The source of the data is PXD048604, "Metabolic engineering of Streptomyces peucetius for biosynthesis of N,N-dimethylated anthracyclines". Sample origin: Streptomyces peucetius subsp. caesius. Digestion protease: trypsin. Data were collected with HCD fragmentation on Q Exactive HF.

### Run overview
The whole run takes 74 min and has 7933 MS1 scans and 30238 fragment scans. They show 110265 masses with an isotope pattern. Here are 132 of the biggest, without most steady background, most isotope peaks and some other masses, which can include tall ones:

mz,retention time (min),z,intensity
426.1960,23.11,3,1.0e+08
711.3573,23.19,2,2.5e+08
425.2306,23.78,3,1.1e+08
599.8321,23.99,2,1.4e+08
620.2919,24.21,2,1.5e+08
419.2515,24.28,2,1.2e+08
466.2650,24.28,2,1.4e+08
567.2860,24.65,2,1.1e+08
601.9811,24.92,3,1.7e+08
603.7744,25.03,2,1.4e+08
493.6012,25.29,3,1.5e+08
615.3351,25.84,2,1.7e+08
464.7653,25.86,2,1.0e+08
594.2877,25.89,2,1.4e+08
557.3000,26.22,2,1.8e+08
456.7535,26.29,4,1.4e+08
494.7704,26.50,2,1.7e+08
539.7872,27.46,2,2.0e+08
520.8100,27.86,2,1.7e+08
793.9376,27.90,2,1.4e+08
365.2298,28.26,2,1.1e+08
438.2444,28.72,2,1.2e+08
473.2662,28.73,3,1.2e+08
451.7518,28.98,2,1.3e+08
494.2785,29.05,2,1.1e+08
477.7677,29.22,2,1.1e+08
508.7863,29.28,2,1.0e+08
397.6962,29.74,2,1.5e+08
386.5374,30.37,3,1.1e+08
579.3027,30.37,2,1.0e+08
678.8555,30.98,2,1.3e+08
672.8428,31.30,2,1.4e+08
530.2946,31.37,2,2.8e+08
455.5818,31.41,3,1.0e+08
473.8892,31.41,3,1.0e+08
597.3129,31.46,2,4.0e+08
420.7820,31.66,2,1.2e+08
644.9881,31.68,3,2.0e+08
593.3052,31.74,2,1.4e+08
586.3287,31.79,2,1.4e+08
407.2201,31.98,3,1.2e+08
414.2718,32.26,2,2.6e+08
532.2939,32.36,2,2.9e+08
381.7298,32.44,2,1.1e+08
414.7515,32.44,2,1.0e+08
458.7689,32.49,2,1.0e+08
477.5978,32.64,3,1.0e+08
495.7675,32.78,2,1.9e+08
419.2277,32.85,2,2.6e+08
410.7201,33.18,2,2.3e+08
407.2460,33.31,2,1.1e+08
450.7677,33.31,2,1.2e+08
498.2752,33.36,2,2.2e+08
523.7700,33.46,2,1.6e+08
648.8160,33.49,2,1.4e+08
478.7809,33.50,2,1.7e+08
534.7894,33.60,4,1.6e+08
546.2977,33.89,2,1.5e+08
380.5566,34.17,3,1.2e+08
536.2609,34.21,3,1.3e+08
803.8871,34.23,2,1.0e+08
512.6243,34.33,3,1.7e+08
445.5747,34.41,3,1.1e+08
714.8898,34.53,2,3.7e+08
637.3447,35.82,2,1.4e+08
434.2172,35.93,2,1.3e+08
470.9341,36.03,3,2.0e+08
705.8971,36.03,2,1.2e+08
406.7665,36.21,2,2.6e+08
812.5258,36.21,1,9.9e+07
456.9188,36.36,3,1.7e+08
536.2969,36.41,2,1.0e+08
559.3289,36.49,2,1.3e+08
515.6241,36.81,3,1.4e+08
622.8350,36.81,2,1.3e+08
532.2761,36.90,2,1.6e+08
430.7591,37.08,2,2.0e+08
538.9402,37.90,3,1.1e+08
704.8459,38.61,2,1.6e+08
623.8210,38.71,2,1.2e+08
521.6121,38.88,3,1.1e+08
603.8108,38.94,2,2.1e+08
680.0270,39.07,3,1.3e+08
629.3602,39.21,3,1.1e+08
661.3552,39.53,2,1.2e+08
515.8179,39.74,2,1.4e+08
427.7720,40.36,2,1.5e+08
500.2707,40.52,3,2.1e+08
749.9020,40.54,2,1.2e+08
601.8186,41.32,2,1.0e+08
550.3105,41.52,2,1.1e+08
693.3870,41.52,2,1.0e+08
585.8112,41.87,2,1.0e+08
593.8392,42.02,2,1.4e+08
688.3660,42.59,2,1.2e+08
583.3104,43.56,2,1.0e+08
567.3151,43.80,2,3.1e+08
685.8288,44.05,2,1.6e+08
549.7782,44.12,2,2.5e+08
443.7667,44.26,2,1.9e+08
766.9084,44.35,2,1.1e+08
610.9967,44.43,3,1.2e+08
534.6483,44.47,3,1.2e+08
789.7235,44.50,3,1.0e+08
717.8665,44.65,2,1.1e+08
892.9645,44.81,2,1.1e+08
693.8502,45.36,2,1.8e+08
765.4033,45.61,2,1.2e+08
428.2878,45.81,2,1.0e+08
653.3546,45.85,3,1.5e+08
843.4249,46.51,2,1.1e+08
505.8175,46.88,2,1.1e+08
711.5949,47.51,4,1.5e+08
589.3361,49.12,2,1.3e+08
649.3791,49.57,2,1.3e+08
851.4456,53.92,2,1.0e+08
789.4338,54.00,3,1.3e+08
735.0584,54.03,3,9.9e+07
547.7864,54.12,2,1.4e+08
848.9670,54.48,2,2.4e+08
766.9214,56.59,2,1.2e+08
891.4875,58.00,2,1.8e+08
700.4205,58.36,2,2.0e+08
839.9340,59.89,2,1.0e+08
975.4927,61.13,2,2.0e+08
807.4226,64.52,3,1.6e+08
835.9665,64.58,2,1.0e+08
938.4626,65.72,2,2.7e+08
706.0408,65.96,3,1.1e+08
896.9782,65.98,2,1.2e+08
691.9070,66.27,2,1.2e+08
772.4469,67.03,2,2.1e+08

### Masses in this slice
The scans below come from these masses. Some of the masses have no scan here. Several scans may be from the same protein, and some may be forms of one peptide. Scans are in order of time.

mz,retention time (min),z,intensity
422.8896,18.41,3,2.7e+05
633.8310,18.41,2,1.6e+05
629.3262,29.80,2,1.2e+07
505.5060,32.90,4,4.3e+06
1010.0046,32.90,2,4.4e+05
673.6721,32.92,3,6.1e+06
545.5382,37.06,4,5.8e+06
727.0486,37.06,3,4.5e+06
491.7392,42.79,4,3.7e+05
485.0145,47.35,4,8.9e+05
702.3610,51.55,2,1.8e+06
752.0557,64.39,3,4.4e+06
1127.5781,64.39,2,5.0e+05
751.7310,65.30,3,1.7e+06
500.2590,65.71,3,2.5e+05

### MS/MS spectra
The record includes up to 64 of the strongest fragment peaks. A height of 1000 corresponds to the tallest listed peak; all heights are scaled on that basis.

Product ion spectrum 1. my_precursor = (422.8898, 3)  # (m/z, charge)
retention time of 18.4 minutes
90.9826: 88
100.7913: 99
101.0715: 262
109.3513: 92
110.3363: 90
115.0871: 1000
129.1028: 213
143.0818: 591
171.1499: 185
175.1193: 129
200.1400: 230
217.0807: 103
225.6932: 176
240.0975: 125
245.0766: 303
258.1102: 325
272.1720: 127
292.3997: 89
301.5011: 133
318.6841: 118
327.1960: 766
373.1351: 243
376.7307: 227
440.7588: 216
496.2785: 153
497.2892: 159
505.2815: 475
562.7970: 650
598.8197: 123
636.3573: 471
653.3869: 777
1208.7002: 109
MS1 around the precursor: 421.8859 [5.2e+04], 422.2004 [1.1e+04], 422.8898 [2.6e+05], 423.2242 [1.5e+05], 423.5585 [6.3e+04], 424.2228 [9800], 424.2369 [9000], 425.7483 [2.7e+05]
Peaks accounted for: 101.07 [immonium Q], 115.09 [a2+], 143.08 [b2+], 175.12 [y1+], 217.08 [internal-DE-CO], 240.10 [b3-H2O+], 245.08 [internal-DE], 258.11 [b3+], 272.17 [y2+], 318.68 [y6-NH3++], 327.20 [y6++], 373.14 [internal-DEQ], 376.73 [y7++], 440.76 [y8++], 496.28 [y9-H2O++], 505.28 [y9++], 562.80 [y10++], 636.36 [y6-NH3+], 653.39 [y6+]
Rank 1: AADEQVPAGRPR
Estimated confidence: firm, 99%

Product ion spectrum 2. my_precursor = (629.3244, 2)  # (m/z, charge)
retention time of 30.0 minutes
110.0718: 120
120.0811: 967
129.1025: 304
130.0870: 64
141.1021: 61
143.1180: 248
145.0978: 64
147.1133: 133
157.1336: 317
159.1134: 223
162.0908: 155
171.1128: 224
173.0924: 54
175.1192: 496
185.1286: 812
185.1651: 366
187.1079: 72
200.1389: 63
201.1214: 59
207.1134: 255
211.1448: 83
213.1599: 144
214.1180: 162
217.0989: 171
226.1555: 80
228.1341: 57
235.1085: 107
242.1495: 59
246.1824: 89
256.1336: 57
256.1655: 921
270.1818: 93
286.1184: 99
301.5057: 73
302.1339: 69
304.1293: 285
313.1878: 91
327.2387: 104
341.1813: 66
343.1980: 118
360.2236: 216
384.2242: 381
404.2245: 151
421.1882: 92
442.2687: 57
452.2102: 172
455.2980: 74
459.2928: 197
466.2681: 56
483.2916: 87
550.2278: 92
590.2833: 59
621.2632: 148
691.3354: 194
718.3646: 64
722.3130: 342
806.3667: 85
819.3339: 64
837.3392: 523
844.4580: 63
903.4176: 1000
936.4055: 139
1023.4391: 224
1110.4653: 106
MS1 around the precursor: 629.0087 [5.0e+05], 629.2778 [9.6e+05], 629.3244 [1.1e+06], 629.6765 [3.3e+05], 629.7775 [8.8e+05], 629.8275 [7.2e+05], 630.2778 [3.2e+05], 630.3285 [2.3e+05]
Peaks accounted for: 157.13 [a2+], 175.12 [y1+], 185.13 [b2+], 256.17 [b3+], 404.22 [y3+], 452.21 [y8++], 590.28 [y5+], 691.34 [y6+], 806.37 [y7+], 903.42 [y8+]
Rank 1: ALAVPDTADQTR
Estimated confidence: firm, 99%
Probable co-eluting peptide: FSSVDTAEMDR, 2+, precursor 629.28. Ions: 235.11 [b2+], 421.19 [y3+], 550.23 [y4+], 621.26 [y5+], 722.31 [y6+], 837.34 [y7+], 936.41 [y8+], 1023.44 [y9+], 1110.47 [y10+]

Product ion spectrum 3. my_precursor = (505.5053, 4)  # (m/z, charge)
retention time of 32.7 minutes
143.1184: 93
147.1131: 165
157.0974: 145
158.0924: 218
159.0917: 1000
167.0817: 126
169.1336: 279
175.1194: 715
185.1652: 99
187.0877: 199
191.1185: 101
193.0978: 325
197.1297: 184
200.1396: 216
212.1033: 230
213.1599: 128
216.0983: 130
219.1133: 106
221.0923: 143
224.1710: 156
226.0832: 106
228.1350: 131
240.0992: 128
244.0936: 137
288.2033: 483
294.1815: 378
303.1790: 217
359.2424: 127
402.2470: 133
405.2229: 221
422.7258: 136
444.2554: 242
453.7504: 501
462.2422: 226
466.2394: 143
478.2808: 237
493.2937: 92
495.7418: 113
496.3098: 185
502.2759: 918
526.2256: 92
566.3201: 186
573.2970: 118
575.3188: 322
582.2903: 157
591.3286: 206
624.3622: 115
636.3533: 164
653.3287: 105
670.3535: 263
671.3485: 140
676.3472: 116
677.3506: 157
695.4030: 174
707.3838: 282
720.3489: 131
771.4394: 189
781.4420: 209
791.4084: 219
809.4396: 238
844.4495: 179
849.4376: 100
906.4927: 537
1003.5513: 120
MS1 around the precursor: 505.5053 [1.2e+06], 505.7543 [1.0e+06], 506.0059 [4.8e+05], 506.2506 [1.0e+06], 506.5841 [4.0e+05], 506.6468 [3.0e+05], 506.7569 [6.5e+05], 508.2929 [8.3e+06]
Peaks accounted for: 157.10 [internal-GV], 158.09 [y1-NH3+], 159.09 [immonium W], 175.12 [y1+], 200.14 [b2+], 212.10 [internal-PN], 216.10 [internal-EN-CO], 226.08 [internal-EN-H2O], 228.14 [internal-AGV], 244.09 [internal-EN], 288.20 [y2+], 359.24 [y3+], 405.22 [y7++], 453.75 [y8++], 502.28 [y9++], 582.29 [y10++], 624.36 [y5+], 653.33 [b7-NH3+], 670.35 [b7+], 695.40 [y6+], 809.44 [y7+], 906.49 [y8+], 1003.55 [y9+]
Rank 1: KAGVENAWC[Carbamidomethyl]PPNAQHALR
Estimated confidence: firm, 99%
Protein: NAD(P)/FAD-dependent oxidoreductase (OGH68_14210, A0ABY6I8F8)

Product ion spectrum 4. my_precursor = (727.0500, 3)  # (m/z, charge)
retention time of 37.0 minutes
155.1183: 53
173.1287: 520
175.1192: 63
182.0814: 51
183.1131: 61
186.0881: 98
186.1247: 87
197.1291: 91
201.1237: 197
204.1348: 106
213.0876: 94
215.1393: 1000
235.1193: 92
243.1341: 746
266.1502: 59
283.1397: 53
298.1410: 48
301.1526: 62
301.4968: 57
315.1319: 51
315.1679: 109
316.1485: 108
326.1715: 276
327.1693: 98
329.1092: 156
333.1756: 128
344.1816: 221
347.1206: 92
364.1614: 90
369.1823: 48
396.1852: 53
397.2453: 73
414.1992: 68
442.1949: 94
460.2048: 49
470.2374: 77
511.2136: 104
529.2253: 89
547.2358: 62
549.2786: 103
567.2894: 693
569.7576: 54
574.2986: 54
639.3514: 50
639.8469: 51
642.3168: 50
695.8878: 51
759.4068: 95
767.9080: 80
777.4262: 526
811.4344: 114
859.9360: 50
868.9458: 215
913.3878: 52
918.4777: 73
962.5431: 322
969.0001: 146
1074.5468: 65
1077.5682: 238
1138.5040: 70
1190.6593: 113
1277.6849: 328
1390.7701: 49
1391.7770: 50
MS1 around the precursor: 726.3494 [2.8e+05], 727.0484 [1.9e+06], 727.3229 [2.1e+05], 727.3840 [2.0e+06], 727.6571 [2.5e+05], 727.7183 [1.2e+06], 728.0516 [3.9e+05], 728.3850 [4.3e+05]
Peaks accounted for: 173.13 [internal-TV-CO], 183.11 [internal-TV-H2O], 186.12 [y2-H2O+], 201.12 [internal-TV], 204.13 [y2+], 215.14 [a2+], 235.12 [internal-PH], 243.13 [b2+], 301.15 [internal-DGK], 315.17 [y3-H2O+], 316.15 [y3-NH3+], 326.17 [b3-H2O+], 333.18 [y3+], 344.18 [b3+], 347.12 [internal-DSGS], 364.16 [internal-PHE], 470.24 [y4+], 549.28 [y5-H2O+], 567.29 [y5+], 574.30 [internal-PLPHE], 639.35 [y12++], 695.89 [y13++], 767.91 [y15++], 777.43 [y7+], 811.43 [y16++], 859.94 [y17-H2O++], 868.95 [y17++], 918.48 [y18++], 962.54 [y9+], 969.00 [y19++], 1077.57 [y10+], 1190.66 [y11+], 1277.68 [y12+], 1390.77 [y13+], 1391.78 [y13+ M+1]
Rank 1: LETVDSGSISIDGKPLPHEGK
Estimated confidence: firm, 99%

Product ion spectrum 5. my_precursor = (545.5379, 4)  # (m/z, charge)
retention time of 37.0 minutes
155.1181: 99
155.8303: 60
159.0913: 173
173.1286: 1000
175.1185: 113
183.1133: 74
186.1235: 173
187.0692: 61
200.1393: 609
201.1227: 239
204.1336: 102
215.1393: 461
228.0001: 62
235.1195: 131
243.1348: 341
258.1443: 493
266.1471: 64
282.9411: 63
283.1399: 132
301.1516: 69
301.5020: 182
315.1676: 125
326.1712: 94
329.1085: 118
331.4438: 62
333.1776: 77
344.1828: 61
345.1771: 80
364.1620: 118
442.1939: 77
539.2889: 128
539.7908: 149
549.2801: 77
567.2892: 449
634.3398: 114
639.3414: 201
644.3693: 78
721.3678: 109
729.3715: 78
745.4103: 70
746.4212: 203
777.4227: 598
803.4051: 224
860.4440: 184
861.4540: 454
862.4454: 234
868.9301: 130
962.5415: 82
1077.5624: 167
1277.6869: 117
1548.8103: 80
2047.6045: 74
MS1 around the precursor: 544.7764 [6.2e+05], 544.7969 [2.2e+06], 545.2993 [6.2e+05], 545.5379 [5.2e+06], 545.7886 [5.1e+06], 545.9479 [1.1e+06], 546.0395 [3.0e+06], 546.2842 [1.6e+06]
Same neutral mass as scan 4, in a different charge state and at about the same time. Recurring here: that scan's y3+, y5+, y7+, y9+, y10+, y12+, y12++ and y17++.
Peaks accounted for: 186.12 [y2-H2O+], 204.13 [y2+], 215.14 [a2+], 243.13 [b2+], 258.14 [internal-GSI], 301.15 [internal-DGK], 315.17 [y3-H2O+], 326.17 [b3-H2O+], 333.18 [y3+], 344.18 [b3+], 345.18 [internal-SGSI], 364.16 [internal-PHE], 539.29 [y10++], 539.79 [y10++ M+1], 549.28 [y5-H2O+], 567.29 [y5+], 639.34 [y12++], 777.42 [y7+], 860.44 [y17-NH3++], 868.93 [y17++], 962.54 [y9+], 1077.56 [y10+], 1277.69 [y12+]
Rank 1: LETVDSGSISIDGKPLPHEGK
Estimated confidence: firm, 99%

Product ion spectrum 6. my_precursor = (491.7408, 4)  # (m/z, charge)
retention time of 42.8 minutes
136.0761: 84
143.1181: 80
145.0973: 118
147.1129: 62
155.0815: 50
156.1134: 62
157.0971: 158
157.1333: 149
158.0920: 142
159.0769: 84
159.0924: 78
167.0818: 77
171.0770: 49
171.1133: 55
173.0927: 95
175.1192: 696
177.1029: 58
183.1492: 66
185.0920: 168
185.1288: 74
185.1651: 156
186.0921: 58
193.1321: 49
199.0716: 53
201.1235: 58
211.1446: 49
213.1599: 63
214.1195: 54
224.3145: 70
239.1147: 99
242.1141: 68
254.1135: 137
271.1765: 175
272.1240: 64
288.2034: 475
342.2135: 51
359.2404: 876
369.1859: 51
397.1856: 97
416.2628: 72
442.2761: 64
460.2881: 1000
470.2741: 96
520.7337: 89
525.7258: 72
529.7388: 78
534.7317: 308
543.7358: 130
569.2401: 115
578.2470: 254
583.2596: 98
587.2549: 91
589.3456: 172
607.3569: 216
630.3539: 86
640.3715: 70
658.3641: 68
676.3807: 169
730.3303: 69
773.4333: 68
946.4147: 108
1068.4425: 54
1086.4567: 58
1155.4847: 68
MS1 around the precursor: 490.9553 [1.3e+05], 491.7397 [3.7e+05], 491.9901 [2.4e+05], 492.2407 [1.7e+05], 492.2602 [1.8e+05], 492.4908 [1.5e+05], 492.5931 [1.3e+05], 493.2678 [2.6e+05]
Peaks accounted for: none
Rank 1: no peptide assigned

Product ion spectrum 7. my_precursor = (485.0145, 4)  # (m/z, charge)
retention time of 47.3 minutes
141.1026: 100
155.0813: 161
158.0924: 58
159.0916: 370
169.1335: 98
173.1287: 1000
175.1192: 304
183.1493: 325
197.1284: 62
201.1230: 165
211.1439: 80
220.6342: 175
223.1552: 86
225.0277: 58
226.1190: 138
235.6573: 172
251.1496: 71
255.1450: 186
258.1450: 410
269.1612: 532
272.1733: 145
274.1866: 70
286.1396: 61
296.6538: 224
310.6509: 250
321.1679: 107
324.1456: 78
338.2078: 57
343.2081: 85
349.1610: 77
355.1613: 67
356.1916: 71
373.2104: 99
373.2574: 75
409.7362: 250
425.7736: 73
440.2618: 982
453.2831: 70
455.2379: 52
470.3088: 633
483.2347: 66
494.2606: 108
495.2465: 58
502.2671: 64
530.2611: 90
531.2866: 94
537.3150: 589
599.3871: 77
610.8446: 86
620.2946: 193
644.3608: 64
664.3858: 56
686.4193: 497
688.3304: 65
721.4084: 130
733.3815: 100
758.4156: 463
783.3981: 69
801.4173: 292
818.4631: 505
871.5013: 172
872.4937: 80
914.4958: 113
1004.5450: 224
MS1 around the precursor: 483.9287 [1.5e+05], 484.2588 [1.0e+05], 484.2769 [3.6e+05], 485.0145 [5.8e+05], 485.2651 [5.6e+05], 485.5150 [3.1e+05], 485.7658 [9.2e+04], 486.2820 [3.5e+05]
Peaks accounted for: 158.09 [y1-NH3+], 159.09 [immonium W], 173.13 [a2+], 175.12 [y1+], 201.12 [b2+], 226.12 [internal-PGA], 235.66 [y4++], 274.19 [y2+], 349.16 [internal-PGGH], 373.21 [y10+++], 373.26 [y3+], 409.74 [y8++], 453.28 [y4-NH3+], 470.31 [y4+], 483.23 [internal-PGAAW], 494.26 [y9-NH3++], 620.29 [internal-PGAAWH], 664.39 [y6+], 721.41 [y7+], 783.40 [y14-NH3++], 818.46 [y8+], 1004.55 [y9+]
Rank 1: TVPGAAWHIWPGGHPVVR
Estimated confidence: firm, 99%
Protein: DUF6278 family protein (OGH68_30725, A0ABY6IET9)

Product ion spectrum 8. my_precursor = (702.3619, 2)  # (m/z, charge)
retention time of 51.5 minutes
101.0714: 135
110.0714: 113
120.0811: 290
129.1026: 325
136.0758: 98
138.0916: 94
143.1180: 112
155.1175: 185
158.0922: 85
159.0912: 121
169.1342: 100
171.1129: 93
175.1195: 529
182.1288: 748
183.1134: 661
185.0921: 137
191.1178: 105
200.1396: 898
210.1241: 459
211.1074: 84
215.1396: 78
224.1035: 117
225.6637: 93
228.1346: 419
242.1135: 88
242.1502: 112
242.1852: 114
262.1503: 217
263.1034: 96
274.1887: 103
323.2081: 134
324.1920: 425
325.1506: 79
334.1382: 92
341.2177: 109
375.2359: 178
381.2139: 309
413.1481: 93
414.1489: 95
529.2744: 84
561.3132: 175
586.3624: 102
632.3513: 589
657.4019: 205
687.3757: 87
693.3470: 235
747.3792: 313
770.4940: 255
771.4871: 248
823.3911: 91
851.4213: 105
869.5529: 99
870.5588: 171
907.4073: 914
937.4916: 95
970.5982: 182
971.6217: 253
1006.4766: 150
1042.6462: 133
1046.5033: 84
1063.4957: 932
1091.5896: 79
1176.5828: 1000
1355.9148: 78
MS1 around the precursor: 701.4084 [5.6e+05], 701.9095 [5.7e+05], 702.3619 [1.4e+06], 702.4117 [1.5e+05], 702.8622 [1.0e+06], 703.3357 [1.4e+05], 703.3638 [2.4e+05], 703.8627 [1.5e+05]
Peaks accounted for: 101.07 [a1+], 143.12 [internal-LG-CO], 158.09 [y1-NH3+], 159.09 [immonium W], 171.11 [internal-LG], 175.12 [y1+], 200.14 [a2+], 210.12 [b2-H2O+], 211.11 [b2-NH3+], 228.13 [b2+], 262.15 [y2+], 323.21 [b3-H2O+], 324.19 [b3-NH3+], 341.22 [b3+], 375.24 [y3+], 381.21 [b4-NH3+], 561.31 [y4+], 632.35 [y5+], 693.35 [precursor-H2O++], 747.38 [y6+], 907.41 [y7+], 1006.48 [y8+], 1063.50 [y9+], 1176.58 [y10+]
Rank 1: QVLGVC[Carbamidomethyl]DAWLSR
Estimated confidence: firm, 99%

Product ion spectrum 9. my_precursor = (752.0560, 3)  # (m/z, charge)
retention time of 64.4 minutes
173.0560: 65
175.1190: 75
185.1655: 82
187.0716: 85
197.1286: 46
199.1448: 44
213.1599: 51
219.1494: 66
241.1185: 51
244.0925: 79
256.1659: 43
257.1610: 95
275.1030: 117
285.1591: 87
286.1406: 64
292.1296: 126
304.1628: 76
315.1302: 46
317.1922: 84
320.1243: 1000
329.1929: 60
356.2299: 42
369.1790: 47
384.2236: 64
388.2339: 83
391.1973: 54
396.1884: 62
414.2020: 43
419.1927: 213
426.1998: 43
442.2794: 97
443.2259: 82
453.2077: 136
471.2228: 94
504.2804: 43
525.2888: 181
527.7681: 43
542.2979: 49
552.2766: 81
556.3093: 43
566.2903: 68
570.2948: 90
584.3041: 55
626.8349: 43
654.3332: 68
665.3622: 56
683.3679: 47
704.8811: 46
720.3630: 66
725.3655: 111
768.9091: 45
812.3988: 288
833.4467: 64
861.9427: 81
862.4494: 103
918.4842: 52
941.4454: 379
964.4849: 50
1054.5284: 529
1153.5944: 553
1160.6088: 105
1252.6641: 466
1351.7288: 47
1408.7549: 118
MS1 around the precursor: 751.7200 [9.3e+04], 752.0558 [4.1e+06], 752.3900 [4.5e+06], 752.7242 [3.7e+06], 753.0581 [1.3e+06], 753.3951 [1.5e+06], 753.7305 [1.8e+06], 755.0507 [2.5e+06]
Peaks accounted for: 173.06 [b2+], 175.12 [y1+], 185.17 [internal-VL-CO], 187.07 [internal-GE], 199.14 [internal-VV], 213.16 [internal-VL], 244.09 [internal-GEG], 256.17 [internal-GVV], 292.13 [a3+], 315.13 [internal-GEGA], 317.19 [y3+], 320.12 [b3+], 388.23 [y4+], 391.20 [a4+], 419.19 [b4+], 471.22 [y9++], 525.29 [y5+], 527.77 [y10++], 626.83 [y12++], 654.33 [y6+], 704.88 [y14++], 725.37 [y7+], 768.91 [y16++], 812.40 [y8+], 861.94 [y18++], 862.45 [y18++ M+1], 918.48 [y19++], 941.45 [y9+], 1054.53 [y10+], 1153.59 [y11+], 1252.66 [y12+], 1351.73 [y13+], 1408.75 [y14+]
Rank 1: DGFVLGEGAGVVVLESAEHAAAR
Estimated confidence: firm, 99%

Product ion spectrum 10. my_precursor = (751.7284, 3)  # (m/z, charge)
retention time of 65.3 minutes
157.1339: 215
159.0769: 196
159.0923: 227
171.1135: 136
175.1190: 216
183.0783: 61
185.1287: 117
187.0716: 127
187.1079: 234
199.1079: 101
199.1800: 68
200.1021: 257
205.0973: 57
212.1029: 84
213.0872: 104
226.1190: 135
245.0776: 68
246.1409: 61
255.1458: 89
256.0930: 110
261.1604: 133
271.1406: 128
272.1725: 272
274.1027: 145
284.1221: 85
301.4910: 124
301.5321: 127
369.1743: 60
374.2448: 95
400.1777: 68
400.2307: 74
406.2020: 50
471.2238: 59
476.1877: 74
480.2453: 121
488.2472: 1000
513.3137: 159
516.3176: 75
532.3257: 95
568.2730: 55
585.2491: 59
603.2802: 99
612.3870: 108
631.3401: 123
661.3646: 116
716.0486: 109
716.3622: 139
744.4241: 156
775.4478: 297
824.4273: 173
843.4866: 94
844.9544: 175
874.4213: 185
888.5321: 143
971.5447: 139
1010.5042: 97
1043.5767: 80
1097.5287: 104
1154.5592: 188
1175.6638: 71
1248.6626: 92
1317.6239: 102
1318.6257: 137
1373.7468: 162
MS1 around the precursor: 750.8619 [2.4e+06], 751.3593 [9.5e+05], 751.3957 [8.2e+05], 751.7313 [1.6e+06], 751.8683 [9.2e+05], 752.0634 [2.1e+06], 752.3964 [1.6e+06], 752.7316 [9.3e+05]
Peaks accounted for: 159.09 [immonium W], 175.12 [y1+], 183.08 [b2-NH3+], 200.10 [b2+], 255.15 [y2-NH3+], 271.14 [b3+], 272.17 [y2+], 284.12 [internal-PDA], 400.18 [b4+], 400.23 [y3+], 480.25 [internal-PDAPV], 513.31 [y4+], 612.39 [y5+], 775.45 [y6+], 888.53 [y7+], 1175.66 [y9+], 1373.75 [y11+]
Rank 1: AQAEPDAPVPTWTLYVLQPR selected as M+1
Estimated confidence: firm, 99%

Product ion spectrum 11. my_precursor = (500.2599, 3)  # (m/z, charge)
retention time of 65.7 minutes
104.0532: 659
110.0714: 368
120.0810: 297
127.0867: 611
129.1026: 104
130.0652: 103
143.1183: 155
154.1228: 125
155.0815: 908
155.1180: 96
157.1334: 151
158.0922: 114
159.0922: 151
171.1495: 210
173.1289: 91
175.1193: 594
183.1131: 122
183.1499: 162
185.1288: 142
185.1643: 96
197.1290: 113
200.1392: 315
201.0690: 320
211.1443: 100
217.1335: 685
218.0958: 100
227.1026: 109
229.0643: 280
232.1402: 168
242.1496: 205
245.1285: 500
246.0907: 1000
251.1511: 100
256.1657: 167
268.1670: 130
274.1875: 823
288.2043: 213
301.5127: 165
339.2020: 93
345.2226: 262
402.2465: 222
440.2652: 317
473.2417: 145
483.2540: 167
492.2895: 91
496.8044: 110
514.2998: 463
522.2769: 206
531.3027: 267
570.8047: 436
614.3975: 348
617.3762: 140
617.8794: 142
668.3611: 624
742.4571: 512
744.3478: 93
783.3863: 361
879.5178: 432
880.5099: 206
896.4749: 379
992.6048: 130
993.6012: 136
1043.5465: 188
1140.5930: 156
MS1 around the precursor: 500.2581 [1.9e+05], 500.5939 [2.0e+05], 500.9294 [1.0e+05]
Peaks accounted for: 104.05 [immonium M], 110.07 [immonium H], 120.08 [immonium F], 158.09 [y1-NH3+], 159.09 [immonium W], 175.12 [y1+], 218.10 [a2+], 229.06 [b2-NH3+], 232.14 [y2+], 246.09 [b2+], 345.22 [y3+], 473.24 [internal-PFLD], 522.28 [y8++], 531.30 [y4+], 570.80 [y9++], 668.36 [y5+], 783.39 [y6+], 896.47 [y7+], 1043.55 [y8+], 1140.59 [y9+]
Rank 1: MNIPFLDHWLGR
Estimated confidence: firm, 99%
Protein: DUF6278 family protein (OGH68_30725, A0ABY6IET9)

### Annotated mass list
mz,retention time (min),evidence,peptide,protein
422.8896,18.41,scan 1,AADEQVPAGRPR,-
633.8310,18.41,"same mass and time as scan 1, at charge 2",AADEQVPAGRPR,-
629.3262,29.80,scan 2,ALAVPDTADQTR,-
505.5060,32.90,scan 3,KAGVENAWC[Carbamidomethyl]PPNAQHALR,NAD(P)/FAD-dependent oxidoreductase (A0ABY6I8F8)
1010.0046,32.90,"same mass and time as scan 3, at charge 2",KAGVENAWC[Carbamidomethyl]PPNAQHALR,NAD(P)/FAD-dependent oxidoreductase (A0ABY6I8F8)
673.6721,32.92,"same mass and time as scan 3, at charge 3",KAGVENAWC[Carbamidomethyl]PPNAQHALR,NAD(P)/FAD-dependent oxidoreductase (A0ABY6I8F8)
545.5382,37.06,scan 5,LETVDSGSISIDGKPLPHEGK,-
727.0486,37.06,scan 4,LETVDSGSISIDGKPLPHEGK,-
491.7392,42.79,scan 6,unknown,-
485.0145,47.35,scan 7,TVPGAAWHIWPGGHPVVR,DUF6278 family protein (A0ABY6IET9)
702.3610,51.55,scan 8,QVLGVC[Carbamidomethyl]DAWLSR,-
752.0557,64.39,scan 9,DGFVLGEGAGVVVLESAEHAAAR,-
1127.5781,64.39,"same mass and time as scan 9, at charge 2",DGFVLGEGAGVVVLESAEHAAAR,-
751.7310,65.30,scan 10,AQAEPDAPVPTWTLYVLQPR selected as M+1,-
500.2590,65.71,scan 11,MNIPFLDHWLGR,DUF6278 family protein (A0ABY6IET9)

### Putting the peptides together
- Scans 7 and 11: 2 peptides of DUF6278 family protein (OGH68_30725, A0ABY6IET9). These scans cover residues 1-12 and 97-114 of its 148 residues.